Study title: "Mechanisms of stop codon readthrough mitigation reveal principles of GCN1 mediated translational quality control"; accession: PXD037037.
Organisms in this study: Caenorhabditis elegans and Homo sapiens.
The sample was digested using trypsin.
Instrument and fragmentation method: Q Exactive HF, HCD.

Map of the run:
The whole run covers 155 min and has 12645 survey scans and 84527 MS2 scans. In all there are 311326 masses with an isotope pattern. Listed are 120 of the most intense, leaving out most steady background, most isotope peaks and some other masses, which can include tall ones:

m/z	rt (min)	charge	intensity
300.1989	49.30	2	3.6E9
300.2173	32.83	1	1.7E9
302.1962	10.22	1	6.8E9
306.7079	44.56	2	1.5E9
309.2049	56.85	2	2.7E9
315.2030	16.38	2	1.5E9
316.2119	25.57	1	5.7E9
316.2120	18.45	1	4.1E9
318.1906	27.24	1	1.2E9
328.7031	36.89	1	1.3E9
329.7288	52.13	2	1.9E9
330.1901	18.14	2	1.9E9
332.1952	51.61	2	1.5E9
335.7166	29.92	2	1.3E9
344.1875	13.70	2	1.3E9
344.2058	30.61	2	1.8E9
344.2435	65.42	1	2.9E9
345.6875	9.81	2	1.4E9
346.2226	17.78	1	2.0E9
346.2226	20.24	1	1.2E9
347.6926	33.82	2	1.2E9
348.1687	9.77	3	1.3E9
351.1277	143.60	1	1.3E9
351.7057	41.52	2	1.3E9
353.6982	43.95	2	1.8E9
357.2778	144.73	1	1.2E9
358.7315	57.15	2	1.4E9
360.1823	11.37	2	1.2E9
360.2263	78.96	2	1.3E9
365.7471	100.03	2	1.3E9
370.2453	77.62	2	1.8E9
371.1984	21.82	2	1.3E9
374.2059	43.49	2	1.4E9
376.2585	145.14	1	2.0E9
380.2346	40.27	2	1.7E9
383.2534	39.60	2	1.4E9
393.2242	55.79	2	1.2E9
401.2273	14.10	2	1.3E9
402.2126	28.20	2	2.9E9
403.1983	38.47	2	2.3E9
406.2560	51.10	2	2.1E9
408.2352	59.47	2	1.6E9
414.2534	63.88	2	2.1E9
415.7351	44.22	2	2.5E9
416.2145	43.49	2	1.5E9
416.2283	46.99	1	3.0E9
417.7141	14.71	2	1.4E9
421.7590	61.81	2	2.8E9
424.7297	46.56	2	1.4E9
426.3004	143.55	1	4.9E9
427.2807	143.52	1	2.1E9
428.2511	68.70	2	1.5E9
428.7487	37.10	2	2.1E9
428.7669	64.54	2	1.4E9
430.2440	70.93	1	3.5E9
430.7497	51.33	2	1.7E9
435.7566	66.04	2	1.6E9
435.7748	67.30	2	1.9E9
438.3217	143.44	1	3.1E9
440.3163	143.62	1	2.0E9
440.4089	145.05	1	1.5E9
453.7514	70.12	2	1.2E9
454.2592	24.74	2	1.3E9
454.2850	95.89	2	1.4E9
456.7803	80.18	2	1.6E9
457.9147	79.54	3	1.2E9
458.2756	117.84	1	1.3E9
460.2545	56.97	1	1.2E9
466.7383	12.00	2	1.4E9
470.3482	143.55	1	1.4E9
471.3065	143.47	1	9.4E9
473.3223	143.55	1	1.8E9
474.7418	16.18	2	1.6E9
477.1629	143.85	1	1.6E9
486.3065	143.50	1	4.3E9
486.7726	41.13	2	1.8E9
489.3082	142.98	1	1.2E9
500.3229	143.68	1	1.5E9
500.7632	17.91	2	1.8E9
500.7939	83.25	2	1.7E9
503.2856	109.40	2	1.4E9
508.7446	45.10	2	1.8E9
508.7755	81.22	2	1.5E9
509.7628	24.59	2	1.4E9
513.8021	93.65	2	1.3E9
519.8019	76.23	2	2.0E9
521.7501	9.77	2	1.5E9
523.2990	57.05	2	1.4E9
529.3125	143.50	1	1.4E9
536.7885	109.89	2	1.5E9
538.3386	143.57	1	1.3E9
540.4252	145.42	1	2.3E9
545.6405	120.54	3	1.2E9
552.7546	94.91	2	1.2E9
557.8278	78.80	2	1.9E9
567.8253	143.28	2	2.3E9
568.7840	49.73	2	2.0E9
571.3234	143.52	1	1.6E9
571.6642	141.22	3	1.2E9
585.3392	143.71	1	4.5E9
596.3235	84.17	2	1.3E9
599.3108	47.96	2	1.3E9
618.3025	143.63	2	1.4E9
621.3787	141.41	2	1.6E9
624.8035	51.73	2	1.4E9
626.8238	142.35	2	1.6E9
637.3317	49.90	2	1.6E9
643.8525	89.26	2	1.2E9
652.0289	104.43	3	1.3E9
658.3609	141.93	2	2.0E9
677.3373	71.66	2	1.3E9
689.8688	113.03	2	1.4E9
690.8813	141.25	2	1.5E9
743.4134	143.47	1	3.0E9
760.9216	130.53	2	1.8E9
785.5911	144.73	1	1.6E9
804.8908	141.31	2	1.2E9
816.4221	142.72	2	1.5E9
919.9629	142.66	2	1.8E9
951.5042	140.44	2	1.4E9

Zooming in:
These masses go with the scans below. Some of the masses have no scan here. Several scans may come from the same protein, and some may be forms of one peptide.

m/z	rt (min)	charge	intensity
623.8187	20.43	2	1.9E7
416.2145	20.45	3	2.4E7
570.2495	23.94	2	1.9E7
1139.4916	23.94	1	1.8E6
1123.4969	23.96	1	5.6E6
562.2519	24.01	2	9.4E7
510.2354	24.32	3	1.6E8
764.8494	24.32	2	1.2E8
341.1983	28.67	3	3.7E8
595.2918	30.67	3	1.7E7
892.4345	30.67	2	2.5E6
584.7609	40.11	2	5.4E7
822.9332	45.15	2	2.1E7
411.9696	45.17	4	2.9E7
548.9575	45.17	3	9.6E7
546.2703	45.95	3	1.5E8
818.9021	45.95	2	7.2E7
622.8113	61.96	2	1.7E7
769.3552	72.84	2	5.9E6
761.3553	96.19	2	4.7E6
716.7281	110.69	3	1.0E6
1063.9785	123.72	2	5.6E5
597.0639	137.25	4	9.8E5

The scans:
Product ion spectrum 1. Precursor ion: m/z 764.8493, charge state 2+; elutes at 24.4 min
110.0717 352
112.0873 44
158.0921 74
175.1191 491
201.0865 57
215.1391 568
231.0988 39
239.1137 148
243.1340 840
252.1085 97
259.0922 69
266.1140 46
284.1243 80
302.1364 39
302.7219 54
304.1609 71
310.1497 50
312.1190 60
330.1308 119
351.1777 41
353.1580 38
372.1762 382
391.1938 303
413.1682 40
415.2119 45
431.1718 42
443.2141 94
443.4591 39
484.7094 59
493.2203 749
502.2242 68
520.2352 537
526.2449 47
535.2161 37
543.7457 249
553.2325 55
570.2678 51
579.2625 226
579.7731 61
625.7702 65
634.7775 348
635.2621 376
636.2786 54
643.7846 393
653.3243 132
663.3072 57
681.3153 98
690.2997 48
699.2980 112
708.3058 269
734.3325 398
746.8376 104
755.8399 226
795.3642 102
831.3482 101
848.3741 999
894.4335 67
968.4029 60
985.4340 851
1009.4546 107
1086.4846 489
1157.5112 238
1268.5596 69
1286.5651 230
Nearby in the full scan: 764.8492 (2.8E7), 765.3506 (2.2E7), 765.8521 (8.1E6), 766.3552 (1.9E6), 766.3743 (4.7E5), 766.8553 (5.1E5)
Call: LEEATHNVDESER (99%)
Source protein: Tropomyosin isoforms a/b/d/f (lev-11, Q22866)
Assigned peaks:
ion	m/z
imm. H	110.07
imm. R-NH3	112.09
y1-NH3	158.09
y1	175.12
internal-EA	201.09
a2	215.14
internal-EE-CO	231.10
internal-TH	239.11
b2	243.13
internal-HN	252.11
internal-EE	259.09
internal-EAT-H2O	284.12
internal-EAT	302.14
y2	304.16
internal-ATH	310.15
internal-EEA-H2O	312.12
internal-EEA	330.13
internal-HNV	351.18
internal-THN	353.16
b3	372.18
y3	391.19
b4	443.21
y8-NH3++	484.71
y8++	493.22
y4-H2O	502.22
y4	520.24
y9++	543.75
y10++	579.26
y11-H2O++	634.78
y5	635.26
y11++	643.78
a6	653.32
b6-H2O	663.31
b6	681.32
y12-H2O++	699.30
y12++	708.31
y6	734.33
parent-H2O++	755.84
b7	795.36
y7-NH3	831.35
y7	848.37
b8	894.43
y8-NH3	968.40
y8	985.43
b9	1009.45
y9	1086.48
y10	1157.51
y11-H2O	1268.56
y11	1286.57

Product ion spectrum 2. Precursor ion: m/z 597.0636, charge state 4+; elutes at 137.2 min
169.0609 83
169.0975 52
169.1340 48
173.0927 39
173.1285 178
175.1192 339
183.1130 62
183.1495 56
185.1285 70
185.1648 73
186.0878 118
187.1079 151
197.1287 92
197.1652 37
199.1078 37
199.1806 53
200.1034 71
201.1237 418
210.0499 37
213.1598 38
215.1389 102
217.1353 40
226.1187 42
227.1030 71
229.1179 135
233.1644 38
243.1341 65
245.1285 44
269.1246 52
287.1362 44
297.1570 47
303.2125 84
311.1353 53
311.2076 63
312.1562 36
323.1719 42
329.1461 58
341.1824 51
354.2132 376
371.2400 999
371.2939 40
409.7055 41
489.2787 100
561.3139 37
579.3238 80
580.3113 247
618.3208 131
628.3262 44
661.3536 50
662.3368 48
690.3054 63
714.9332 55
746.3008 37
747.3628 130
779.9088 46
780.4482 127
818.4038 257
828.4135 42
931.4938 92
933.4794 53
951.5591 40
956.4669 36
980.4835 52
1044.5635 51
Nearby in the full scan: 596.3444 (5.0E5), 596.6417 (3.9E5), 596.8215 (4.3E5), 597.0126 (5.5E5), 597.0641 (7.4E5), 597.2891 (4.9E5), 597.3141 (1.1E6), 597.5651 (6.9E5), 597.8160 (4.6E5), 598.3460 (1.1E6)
Call: ANTVEAQLK(+58.01)EAQLLAEEADRK (70%)
Source protein: Tropomyosin isoforms a/b/d/f (lev-11, Q22866), if the peptide is right
Assigned peaks:
ion	m/z
b2-NH3	169.06
b2	186.09
b3-H2O	269.12
b3	287.14
y2	303.21
y7++	409.71
y4	489.28
y5	618.32
b12-H2O++	662.34
y6	747.36
y13++	779.91
y7	818.40
y8	931.49
y9	1044.56

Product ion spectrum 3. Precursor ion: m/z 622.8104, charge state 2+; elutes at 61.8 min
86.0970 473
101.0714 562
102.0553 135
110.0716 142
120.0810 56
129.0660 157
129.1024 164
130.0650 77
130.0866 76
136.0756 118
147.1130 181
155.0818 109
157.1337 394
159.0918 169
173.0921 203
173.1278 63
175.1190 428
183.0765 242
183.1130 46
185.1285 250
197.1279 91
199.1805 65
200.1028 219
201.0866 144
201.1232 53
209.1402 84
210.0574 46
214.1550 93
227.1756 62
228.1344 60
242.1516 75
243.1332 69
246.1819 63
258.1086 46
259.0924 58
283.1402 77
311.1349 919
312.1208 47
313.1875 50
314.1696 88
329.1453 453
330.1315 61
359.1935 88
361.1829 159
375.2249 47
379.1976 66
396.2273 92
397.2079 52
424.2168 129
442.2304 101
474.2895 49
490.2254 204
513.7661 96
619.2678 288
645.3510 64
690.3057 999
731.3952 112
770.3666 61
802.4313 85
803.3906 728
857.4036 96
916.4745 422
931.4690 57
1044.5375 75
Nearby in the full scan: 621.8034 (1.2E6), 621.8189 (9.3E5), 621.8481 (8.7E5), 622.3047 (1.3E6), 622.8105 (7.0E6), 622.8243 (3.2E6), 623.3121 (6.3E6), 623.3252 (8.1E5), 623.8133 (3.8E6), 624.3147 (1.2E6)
Call: EAQLLAEEADR (99%)
Source protein: Tropomyosin isoforms a/b/d/f (lev-11, Q22866)
Assigned peaks:
ion	m/z
imm. L/I	86.10
imm. Q	101.07
a1	102.06
internal-LA-CO	157.13
a2	173.09
y1	175.12
b2-H2O	183.08
internal-LA	185.13
internal-LL-CO	199.18
internal-AQ	200.10
b2	201.09
internal-QL-CO	214.16
internal-LL	227.18
internal-QL	242.15
internal-EE	259.09
b3-H2O	311.13
b3-NH3	312.12
internal-AQL	313.19
internal-LAE	314.17
b3	329.15
internal-AEE	330.13
y3	361.18
b4-H2O	424.22
b4	442.23
y4	490.23
y9-H2O++	513.77
y5	619.27
y6	690.31
y7	803.39
y8	916.47
y9	1044.54

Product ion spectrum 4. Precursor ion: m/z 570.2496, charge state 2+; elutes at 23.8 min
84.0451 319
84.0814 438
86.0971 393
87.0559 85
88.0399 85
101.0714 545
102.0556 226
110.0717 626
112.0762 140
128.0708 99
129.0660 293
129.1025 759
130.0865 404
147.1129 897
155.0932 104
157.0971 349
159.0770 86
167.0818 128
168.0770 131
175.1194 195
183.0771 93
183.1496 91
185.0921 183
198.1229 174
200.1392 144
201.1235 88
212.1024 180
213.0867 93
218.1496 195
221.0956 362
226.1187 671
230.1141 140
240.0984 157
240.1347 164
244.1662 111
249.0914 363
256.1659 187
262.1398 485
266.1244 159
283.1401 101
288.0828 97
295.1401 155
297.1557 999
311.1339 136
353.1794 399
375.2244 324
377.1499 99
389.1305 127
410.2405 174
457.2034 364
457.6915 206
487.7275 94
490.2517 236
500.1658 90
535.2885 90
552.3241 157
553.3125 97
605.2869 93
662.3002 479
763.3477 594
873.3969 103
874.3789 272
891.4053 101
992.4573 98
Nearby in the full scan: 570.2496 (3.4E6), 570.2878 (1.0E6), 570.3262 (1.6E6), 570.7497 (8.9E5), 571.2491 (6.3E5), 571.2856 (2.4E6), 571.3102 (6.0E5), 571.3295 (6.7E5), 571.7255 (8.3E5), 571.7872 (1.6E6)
Call: M(+15.99)TQTGDDLDK (99%)
Source protein: Tropomyosin isoforms a/b/d/f (lev-11, Q22866)
Assigned peaks:
ion	m/z
imm. Q-NH3	84.05
imm. K-NH3	84.08
imm. L/I	86.10
imm. D	88.04
imm. Q	101.07
y1-H2O	129.10
y1-NH3	130.09
y1	147.11
b2-CH4SO	185.09
a2	221.10
b2	249.09
y2	262.14
internal-GDD	288.08
y3	375.22
b3	377.15
internal-TGDD	389.13
y9-H2O++	487.73
y4	490.25
y6	662.30
y7	763.35
y8-H2O	873.40
y8-NH3	874.38
y8	891.41
y9	992.46

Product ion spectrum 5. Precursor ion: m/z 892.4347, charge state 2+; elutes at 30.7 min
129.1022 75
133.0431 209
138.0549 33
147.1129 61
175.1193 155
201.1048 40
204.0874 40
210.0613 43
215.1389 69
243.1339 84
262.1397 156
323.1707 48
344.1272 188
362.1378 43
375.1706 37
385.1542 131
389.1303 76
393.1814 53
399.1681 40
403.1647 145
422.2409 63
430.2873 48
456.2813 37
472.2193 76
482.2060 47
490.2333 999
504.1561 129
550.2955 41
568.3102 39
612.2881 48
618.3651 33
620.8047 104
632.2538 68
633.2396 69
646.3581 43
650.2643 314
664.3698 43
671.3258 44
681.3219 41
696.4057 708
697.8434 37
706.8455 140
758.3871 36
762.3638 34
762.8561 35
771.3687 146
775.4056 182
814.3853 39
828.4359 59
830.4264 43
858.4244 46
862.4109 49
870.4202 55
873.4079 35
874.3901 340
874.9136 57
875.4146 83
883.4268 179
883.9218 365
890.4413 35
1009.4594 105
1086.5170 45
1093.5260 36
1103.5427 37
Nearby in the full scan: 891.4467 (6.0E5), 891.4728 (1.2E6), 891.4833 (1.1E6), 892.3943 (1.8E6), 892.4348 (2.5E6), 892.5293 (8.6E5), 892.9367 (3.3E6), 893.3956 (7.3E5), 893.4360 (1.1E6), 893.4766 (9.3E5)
Relative to scan 1, this peptide measures about 255.17 Da heavier. Recurring here: that scan's b2, b6, b9 and y1. Shifted by that mass, divided by the ion's charge: that scan's y3 to 646.36 (y5 here), y4 to 775.41 (y6 here), y5 to 890.44 (y7 here), y7 to 1103.54 (y9 here), y8++ to 620.80 (y10++ here).
Call: LEEATHNVDESERVR (99%)
Source protein: Tropomyosin isoforms a/b/d/f (lev-11, Q22866)
Assigned peaks:
ion	m/z
y1	175.12
a2	215.14
b2	243.13
y3	430.29
y10-NH3++	612.29
y10++	620.80
y5	646.36
y11++	671.33
b6	681.32
y12-H2O++	697.84
y12++	706.85
y6-NH3	758.39
y13-H2O++	762.36
y13-NH3++	762.86
y13++	771.37
y6	775.41
y7-NH3	873.41
parent-H2O++	883.43
parent-NH3++	883.92
y7	890.44
b9	1009.46
y9-NH3	1086.52
y9	1103.54

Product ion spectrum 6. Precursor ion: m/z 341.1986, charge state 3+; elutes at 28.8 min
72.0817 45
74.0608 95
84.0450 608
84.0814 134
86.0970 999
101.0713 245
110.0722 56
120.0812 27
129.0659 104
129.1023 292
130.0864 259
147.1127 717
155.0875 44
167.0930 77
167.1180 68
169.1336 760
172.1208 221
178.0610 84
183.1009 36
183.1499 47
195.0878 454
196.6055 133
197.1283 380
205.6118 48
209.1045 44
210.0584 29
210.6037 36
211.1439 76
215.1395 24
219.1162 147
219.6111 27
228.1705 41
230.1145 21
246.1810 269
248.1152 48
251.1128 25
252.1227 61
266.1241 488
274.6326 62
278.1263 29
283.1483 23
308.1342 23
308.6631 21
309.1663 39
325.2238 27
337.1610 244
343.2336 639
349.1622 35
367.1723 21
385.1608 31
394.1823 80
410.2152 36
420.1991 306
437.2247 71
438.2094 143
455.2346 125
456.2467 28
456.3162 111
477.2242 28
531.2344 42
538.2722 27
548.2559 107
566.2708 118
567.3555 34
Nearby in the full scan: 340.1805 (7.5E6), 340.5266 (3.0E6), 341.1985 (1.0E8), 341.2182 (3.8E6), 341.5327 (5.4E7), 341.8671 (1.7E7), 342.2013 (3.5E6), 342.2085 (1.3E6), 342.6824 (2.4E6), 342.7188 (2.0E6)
Call: GHAATQLPVK (99%)
Source protein: Large ribosomal subunit protein eL36 (rpl-36, P49181)
Assigned peaks:
ion	m/z
imm. V	72.08
y1++	74.06
imm. Q-NH3	84.05
imm. K-NH3	84.08
imm. L/I	86.10
imm. Q	101.07
imm. H	110.07
y1-H2O	129.10
y1-NH3	130.09
y1	147.11
a2	167.09
internal-PV-CO	169.13
y3++	172.12
internal-LP-CO	183.15
b2	195.09
internal-PV	197.13
internal-HA	209.10
b5-H2O++	210.60
internal-LP	211.14
b5++	219.61
y2-H2O	228.17
internal-TQ	230.11
y2	246.18
b3-H2O	248.12
b3	266.12
b6-H2O++	274.63
a4	309.17
y3-H2O	325.22
b4	337.16
y3	343.23
a5	410.22
b5-H2O	420.20
b5	438.21
y4	456.32
a6	538.27
b6-H2O	548.26
b6	566.27
y5-NH3	567.36

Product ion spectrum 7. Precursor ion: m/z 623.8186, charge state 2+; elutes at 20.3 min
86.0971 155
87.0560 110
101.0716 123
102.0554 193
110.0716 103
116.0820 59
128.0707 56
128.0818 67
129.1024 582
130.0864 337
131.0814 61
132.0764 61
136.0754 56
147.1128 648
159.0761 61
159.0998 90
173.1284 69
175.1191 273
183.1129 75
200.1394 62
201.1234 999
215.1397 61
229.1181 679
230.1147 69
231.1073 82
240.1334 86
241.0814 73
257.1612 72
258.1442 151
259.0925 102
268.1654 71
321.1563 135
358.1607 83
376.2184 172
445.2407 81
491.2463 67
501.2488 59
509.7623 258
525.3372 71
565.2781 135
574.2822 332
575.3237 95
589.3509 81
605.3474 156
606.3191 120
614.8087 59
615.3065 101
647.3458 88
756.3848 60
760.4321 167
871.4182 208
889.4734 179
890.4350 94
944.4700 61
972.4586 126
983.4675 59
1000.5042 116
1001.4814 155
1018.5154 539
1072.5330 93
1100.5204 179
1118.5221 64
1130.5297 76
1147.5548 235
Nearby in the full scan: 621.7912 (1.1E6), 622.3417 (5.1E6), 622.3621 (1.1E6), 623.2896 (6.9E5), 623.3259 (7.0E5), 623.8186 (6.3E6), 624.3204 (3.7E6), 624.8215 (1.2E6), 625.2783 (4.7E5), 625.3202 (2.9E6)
Call: VEEELRDTQK (99%)
Source protein: Tropomyosin isoforms a/b/d/f (lev-11, Q22866)
Assigned peaks:
ion	m/z
imm. L/I	86.10
imm. Q	101.07
imm. E	102.06
y1-H2O	129.10
y1-NH3	130.09
y1	147.11
a2	201.12
b2	229.12
internal-TQ	230.11
internal-EE-H2O	241.08
y2-H2O	257.16
y2-NH3	258.14
internal-EE	259.09
b3	358.16
y3	376.22
y7++	445.24
y4	491.25
y8-NH3++	501.25
y8++	509.76
y9-H2O++	565.28
y9++	574.28
parent-H2O++	614.81
parent-NH3++	615.31
y5	647.35
b6	756.38
y6	760.43
b7	871.42
y7	889.47
a8	944.47
b8	972.46
y8-H2O	1000.50
y8-NH3	1001.48
y8	1018.52
a9	1072.53
b9	1100.52
y9-NH3	1130.53
y9	1147.55

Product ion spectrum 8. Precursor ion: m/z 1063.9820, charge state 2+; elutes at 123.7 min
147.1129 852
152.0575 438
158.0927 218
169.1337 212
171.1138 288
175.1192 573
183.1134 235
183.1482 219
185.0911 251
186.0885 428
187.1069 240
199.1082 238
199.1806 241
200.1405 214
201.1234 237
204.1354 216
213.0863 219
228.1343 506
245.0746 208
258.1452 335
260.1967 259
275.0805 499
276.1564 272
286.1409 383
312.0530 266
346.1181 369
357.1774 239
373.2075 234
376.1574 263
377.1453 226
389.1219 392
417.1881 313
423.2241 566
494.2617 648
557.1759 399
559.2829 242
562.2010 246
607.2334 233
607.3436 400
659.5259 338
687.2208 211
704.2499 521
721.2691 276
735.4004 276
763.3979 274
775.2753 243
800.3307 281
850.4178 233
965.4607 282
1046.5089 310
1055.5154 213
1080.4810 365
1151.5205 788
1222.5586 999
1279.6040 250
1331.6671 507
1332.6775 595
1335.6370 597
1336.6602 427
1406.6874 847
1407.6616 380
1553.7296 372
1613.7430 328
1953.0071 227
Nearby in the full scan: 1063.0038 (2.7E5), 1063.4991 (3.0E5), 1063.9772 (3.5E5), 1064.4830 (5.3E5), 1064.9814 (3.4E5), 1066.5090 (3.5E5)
Call: NAC(+57.02)NNFALAADDDQLAFEK (99%)
Source protein: Chondroitin sulfate synthase mig-22 (mig-22, P45895)
Assigned peaks:
ion	m/z
y1	147.11
a2	158.09
b2	186.09
y2-H2O	258.15
internal-C(+57.02)N	275.08
y2	276.16
b3	346.12
internal-DQL	357.18
internal-C(+57.02)NN	389.12
y3	423.22
y4	494.26
b5-NH3	557.18
y5	607.34
b6-NH3	704.25
b6	721.27
y6	735.40
b7-NH3	775.28
y7	850.42
y8	965.46
y9	1080.48
y10	1151.52
y11	1222.56
y12	1335.64
y13	1406.69
y14	1553.73

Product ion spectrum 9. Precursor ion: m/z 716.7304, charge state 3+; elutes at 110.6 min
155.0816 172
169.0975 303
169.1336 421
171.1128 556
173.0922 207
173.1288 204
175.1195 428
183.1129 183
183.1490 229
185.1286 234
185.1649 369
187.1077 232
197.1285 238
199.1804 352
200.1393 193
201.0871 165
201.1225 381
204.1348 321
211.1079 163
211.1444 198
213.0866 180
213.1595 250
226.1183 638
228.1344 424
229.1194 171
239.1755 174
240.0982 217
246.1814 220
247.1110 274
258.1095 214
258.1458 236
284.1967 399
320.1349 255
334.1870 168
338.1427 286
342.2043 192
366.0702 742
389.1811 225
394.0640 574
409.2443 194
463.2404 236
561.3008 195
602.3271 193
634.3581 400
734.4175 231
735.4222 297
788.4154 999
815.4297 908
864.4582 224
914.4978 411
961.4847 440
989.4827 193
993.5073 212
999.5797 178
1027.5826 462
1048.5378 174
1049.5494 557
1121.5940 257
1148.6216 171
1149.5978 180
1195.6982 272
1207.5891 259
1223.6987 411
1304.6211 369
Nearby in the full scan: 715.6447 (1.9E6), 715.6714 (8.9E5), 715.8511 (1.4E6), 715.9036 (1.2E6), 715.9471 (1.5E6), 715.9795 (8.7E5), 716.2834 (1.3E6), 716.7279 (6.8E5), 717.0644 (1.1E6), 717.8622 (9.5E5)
Call: RSLLETDVLPVHPAVSTEGK (90%)
Source protein: Chondroitin sulfate synthase mig-22 (mig-22, P45895)
Assigned peaks:
ion	m/z
y2-NH3	187.11
y2	204.13
internal-AVS	258.15
internal-PVH	334.19
y9++	463.24
y11++	561.30
y8	788.42
b7	815.43
b8	914.50
a9	999.58
b9	1027.58
y11	1121.59
a11	1195.70
b11	1223.70

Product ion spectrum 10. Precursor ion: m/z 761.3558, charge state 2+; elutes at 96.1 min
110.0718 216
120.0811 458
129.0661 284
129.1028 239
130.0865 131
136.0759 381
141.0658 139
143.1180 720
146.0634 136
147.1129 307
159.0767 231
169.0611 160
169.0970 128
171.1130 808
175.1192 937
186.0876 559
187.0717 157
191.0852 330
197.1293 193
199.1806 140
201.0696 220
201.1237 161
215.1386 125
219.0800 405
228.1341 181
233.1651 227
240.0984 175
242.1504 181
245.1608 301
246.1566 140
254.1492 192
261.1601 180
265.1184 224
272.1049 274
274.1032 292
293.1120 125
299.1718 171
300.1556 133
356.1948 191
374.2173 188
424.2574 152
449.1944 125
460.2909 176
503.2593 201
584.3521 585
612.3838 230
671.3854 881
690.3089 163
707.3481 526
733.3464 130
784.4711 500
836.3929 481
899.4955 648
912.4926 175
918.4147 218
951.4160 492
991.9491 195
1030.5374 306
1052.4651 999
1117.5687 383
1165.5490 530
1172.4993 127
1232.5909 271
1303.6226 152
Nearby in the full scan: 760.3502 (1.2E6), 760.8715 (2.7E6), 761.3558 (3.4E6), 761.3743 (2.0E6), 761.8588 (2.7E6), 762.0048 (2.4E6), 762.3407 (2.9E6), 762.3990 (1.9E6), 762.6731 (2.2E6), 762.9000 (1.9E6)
Call: MSADSMDISPQAIR (99%)
Source protein: LDL receptor repeat-containing protein egg-1 (egg-1, Q09967)
Assigned peaks:
ion	m/z
y1	175.12
a2	191.09
b2-H2O	201.07
b2	219.08
b3-H2O	272.10
internal-SAD	274.10
y5	584.35
y6	671.39
y7	784.47
y8	899.50
y9	1030.54
y10	1117.57
y11	1232.59
y12	1303.62
Apparently also in the isolation window: GLGQLTDEGFEQAR, charge 2, m/z 760.87; its peaks: b2 171.11, b3 228.13, y2 246.16, b4 356.19, y3 374.22, y4 503.26, y6 707.35, y7 836.39, y8 951.42, y9 1052.47, y10 1165.55

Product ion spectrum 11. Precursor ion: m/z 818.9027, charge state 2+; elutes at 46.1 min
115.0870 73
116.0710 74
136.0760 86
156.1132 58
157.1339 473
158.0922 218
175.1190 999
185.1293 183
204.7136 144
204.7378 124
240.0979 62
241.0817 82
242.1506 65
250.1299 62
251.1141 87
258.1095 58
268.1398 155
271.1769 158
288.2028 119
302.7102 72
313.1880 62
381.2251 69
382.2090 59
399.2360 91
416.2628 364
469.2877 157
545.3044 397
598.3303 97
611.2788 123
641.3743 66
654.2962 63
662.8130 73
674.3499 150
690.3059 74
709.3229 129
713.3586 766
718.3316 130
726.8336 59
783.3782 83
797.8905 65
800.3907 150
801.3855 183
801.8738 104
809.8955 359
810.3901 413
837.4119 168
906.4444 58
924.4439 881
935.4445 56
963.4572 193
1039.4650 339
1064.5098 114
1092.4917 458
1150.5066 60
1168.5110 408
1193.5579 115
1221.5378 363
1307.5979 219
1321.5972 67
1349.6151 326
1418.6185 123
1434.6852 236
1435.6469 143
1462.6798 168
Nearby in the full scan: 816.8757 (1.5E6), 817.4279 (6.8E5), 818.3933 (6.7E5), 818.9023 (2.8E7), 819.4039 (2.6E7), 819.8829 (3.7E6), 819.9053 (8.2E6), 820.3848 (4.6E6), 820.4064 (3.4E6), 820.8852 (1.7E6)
Call: ALQREDSYEEQIR (99%)
Source protein: Tropomyosin isoforms a/b/d/f (lev-11, Q22866)
Assigned peaks:
ion	m/z
imm. Y	136.08
a2	157.13
y1-NH3	158.09
y1	175.12
b2	185.13
internal-EQ-H2O	240.10
internal-LQ	242.15
internal-EQ	258.11
y2-NH3	271.18
y2	288.20
b3	313.19
y3-NH3	399.24
y3	416.26
b4	469.29
y4	545.30
b5	598.33
b10++	611.28
y10-NH3++	654.30
y10++	662.81
y5	674.35
b6	713.36
y11-NH3++	718.33
y11++	726.83
y12++	783.38
b7	800.39
parent-H2O++	809.90
parent-NH3++	810.39
y6	837.41
y7-H2O	906.44
y7	924.44
b8	963.46
y8	1039.47
b9	1092.49
y9-H2O	1150.51
y9	1168.51
b10	1221.54
y10-NH3	1307.60
a11	1321.60
b11	1349.62
a12	1434.69
y11-NH3	1435.65
b12	1462.68

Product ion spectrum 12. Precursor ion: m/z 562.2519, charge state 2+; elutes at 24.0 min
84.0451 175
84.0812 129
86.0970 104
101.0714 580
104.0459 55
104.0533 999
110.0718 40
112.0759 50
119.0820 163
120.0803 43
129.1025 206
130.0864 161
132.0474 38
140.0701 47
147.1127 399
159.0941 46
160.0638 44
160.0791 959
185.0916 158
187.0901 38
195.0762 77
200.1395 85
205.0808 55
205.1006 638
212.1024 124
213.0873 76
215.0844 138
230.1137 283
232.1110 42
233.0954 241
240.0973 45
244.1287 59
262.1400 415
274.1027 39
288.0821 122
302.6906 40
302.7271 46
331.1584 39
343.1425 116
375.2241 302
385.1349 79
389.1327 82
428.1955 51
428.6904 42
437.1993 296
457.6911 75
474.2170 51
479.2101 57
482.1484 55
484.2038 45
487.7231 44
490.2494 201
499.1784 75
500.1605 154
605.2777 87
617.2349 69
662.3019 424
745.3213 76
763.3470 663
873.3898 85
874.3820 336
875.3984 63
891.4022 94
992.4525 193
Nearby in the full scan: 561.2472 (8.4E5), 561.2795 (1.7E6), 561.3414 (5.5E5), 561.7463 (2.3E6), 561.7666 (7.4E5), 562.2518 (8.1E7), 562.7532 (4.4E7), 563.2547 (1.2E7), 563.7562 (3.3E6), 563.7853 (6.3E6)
Compared with scan 4, this peptide measures about 16.00 Da lighter. Shared peaks include scan 4's y1, y2, y3, y4, y6, y7, y8 and y9. Shifted by that mass: that scan's b2 to 233.10.
Call: MTQTGDDLDK (99%)
Source protein: Tropomyosin isoforms a/b/d/f (lev-11, Q22866)
Assigned peaks:
ion	m/z
imm. Q-NH3	84.05
imm. K-NH3	84.08
imm. L/I	86.10
imm. Q	101.07
imm. M	104.05
y1-H2O	129.10
y1-NH3	130.09
y1	147.11
a2	205.10
internal-TQ-H2O	212.10
b2-H2O	215.08
internal-TQ	230.11
b2	233.10
y2-H2O	244.13
y2	262.14
internal-TGD	274.10
internal-GDD	288.08
internal-TQT	331.16
b3-H2O	343.14
y3	375.22
internal-TGDD	389.13
y8-H2O++	437.20
y9-H2O++	487.72
y4	490.25
y5	605.28
y6	662.30
y7	763.35
y8-H2O	873.39
y8-NH3	874.38
y8	891.40
y9	992.45

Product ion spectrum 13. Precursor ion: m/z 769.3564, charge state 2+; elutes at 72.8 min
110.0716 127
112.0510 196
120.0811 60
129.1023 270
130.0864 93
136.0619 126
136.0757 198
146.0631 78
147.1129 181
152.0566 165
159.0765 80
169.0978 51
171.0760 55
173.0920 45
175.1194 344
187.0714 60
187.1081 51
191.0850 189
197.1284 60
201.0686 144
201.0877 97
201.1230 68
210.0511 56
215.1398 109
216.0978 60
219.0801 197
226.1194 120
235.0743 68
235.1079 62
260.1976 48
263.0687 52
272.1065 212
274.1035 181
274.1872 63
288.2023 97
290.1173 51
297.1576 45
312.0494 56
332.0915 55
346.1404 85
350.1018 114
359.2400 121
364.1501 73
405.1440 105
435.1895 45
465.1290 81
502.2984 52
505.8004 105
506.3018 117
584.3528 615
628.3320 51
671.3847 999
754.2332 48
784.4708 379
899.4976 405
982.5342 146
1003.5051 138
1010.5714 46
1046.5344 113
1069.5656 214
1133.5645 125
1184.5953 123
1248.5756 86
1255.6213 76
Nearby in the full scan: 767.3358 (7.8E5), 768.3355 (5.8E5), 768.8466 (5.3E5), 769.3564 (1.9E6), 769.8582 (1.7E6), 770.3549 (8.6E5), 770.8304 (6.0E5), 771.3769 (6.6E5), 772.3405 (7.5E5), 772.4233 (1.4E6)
Against scan 10, this peptide measures about 16.00 Da heavier. The peaks in common include that scan's b2, y1, y5, y6, y7 and y8. Moved by the same mass: scan 10's y9 to 1046.53, y10 to 1133.56.
Call: MSADSM(+15.99)DISPQAIR (99%)
Source protein: LDL receptor repeat-containing protein egg-1 (egg-1, Q09967)
Assigned peaks:
ion	m/z
internal-SA	159.08
y1	175.12
internal-AD	187.07
a2	191.09
b2-H2O	201.07
internal-IS	201.12
b2	219.08
internal-PQ	226.12
internal-SM(+15.99)	235.07
internal-M(+15.99)D	263.07
b3-H2O	272.11
internal-SAD	274.10
y2	288.20
b3	290.12
internal-PQA	297.16
internal-DSM(+15.99)-H2O	332.09
internal-DSM(+15.99)	350.10
y3	359.24
b4	405.14
internal-DSM(+15.99)D	465.13
y5	584.35
y6	671.38
b7	754.23
y7	784.47
y8	899.50
y9-CH4SO	982.53
y9	1046.53
y10-CH4SO	1069.57
y10	1133.56
y11-CH4SO	1184.60
y12-CH4SO	1255.62

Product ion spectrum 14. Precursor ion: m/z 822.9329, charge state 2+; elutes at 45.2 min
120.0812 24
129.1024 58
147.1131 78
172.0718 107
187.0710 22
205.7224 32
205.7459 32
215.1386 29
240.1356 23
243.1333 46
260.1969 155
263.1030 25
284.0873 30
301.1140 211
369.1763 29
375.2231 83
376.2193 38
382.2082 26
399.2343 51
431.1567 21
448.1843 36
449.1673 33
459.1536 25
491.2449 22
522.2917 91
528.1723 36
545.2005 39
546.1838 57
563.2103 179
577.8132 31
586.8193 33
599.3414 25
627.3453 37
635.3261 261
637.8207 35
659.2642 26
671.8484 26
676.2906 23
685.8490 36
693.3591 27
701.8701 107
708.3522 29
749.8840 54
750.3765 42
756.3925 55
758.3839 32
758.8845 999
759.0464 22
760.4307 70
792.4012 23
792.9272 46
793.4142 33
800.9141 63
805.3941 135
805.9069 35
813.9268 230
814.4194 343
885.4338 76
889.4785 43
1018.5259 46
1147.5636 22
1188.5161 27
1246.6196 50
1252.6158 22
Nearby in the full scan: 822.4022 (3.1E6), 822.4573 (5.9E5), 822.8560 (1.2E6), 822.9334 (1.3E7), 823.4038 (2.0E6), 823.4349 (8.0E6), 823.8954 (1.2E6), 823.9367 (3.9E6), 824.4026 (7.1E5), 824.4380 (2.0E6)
Relative to scan 7, the neutral mass is about 398.23 Da heavier. The peaks in common include that scan's y1, y3, y4, y6, y7, y8 and y9. Shifted by that mass: that scan's b2 to 627.35 (b5 here), b3 to 756.39 (b6 here).
Call: LERVEEELRDTQK (99%)
Source protein: Tropomyosin isoforms a/b/d/f (lev-11, Q22866)
Assigned peaks:
ion	m/z
y1-H2O	129.10
y1	147.11
a2	215.14
b2	243.13
y3	376.22
b3-NH3	382.21
b3	399.23
y4	491.24
b9++	577.81
b5	627.35
b10++	635.33
b11++	685.85
y11-NH3++	693.36
y11++	701.87
b12++	749.88
b6	756.39
y6	760.43
parent-H2O++	813.93
parent-NH3++	814.42
b7	885.43
y7	889.48
y8	1018.53
y9	1147.56
y10	1246.62
b10-NH3	1252.62

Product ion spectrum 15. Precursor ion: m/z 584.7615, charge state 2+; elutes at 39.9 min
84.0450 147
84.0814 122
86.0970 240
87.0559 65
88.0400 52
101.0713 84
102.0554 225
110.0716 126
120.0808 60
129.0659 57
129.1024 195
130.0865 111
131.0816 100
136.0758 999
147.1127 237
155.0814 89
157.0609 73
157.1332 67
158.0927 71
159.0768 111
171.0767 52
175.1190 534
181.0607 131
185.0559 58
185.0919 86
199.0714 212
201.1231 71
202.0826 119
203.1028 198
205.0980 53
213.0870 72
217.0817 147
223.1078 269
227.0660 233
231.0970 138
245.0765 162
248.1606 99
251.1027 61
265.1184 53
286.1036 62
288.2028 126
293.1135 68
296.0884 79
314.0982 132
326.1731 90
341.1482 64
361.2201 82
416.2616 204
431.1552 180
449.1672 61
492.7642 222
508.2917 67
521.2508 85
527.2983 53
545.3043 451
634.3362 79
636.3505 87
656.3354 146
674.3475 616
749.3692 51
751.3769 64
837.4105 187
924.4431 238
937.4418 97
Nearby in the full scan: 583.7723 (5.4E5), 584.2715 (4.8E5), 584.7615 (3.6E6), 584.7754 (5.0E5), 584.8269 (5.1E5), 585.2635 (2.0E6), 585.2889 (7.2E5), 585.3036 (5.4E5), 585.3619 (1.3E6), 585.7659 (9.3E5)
Against scan 11, this peptide measures about 468.28 Da lighter. Shared peaks include scan 11's y1, y2, y3, y4, y5, y6 and y7. Moved by the same mass: that scan's b6 to 245.08 (b2 here).
Call: EDSYEEQIR (99%)
Source protein: Tropomyosin isoforms a/b/d/f (lev-11, Q22866)
Assigned peaks:
ion	m/z
imm. E-H2O	84.05
imm. L/I	86.10
imm. D	88.04
imm. Q	101.07
a1	102.06
imm. Y	136.08
y1-NH3	158.09
y1	175.12
a2	217.08
internal-SY-CO	223.11
b2-H2O	227.07
b2	245.08
internal-SY	251.10
internal-YE-CO	265.12
y2	288.20
internal-YE	293.11
b3-H2O	314.10
y3	416.26
y4-H2O	527.30
y4	545.30
y5-H2O	656.34
y5	674.35
y6	837.41
y7	924.44

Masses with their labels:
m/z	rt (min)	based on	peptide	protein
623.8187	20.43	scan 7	VEEELRDTQK	lev-11
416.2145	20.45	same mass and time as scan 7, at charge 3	VEEELRDTQK	lev-11
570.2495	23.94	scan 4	M(+15.99)TQTGDDLDK	lev-11
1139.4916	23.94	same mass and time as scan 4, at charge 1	M(+15.99)TQTGDDLDK	lev-11
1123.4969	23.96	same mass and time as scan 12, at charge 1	MTQTGDDLDK	lev-11
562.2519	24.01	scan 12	MTQTGDDLDK	lev-11
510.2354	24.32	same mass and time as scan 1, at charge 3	LEEATHNVDESER	lev-11
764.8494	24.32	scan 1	LEEATHNVDESER	lev-11
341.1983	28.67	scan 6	GHAATQLPVK	rpl-36
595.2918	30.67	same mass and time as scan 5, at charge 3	LEEATHNVDESERVR	lev-11
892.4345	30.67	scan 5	LEEATHNVDESERVR	lev-11
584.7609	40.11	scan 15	EDSYEEQIR	lev-11
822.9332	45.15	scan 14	LERVEEELRDTQK	lev-11
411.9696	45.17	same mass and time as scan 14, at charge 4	LERVEEELRDTQK	lev-11
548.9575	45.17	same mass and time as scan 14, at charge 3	LERVEEELRDTQK	lev-11
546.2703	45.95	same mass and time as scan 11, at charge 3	ALQREDSYEEQIR	lev-11
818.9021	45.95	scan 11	ALQREDSYEEQIR	lev-11
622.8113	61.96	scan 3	EAQLLAEEADR	lev-11
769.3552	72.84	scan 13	MSADSM(+15.99)DISPQAIR	egg-1
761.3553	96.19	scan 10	MSADSMDISPQAIR	egg-1
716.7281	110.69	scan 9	RSLLETDVLPVHPAVSTEGK	mig-22
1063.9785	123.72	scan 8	NAC(+57.02)NNFALAADDDQLAFEK	mig-22
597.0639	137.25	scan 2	ANTVEAQLK(+58.01)EAQLLAEEADRK (uncertain)	lev-11, if the peptide is right

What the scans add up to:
- Scans 1, 3, 4, 5, 7, 11, 12, 14 and 15: 8 peptides of Tropomyosin isoforms a/b/d/f (lev-11, Q22866). These scans cover residues 36-48, 50-59, 113-127, 150-160 and 214-226 of its 284 residues. Scan 2 may belong here too.
- Scans 8 and 9: 2 peptides of Chondroitin sulfate synthase mig-22 (mig-22, P45895). These scans cover residues 243-261 and 582-601 of its 804 residues.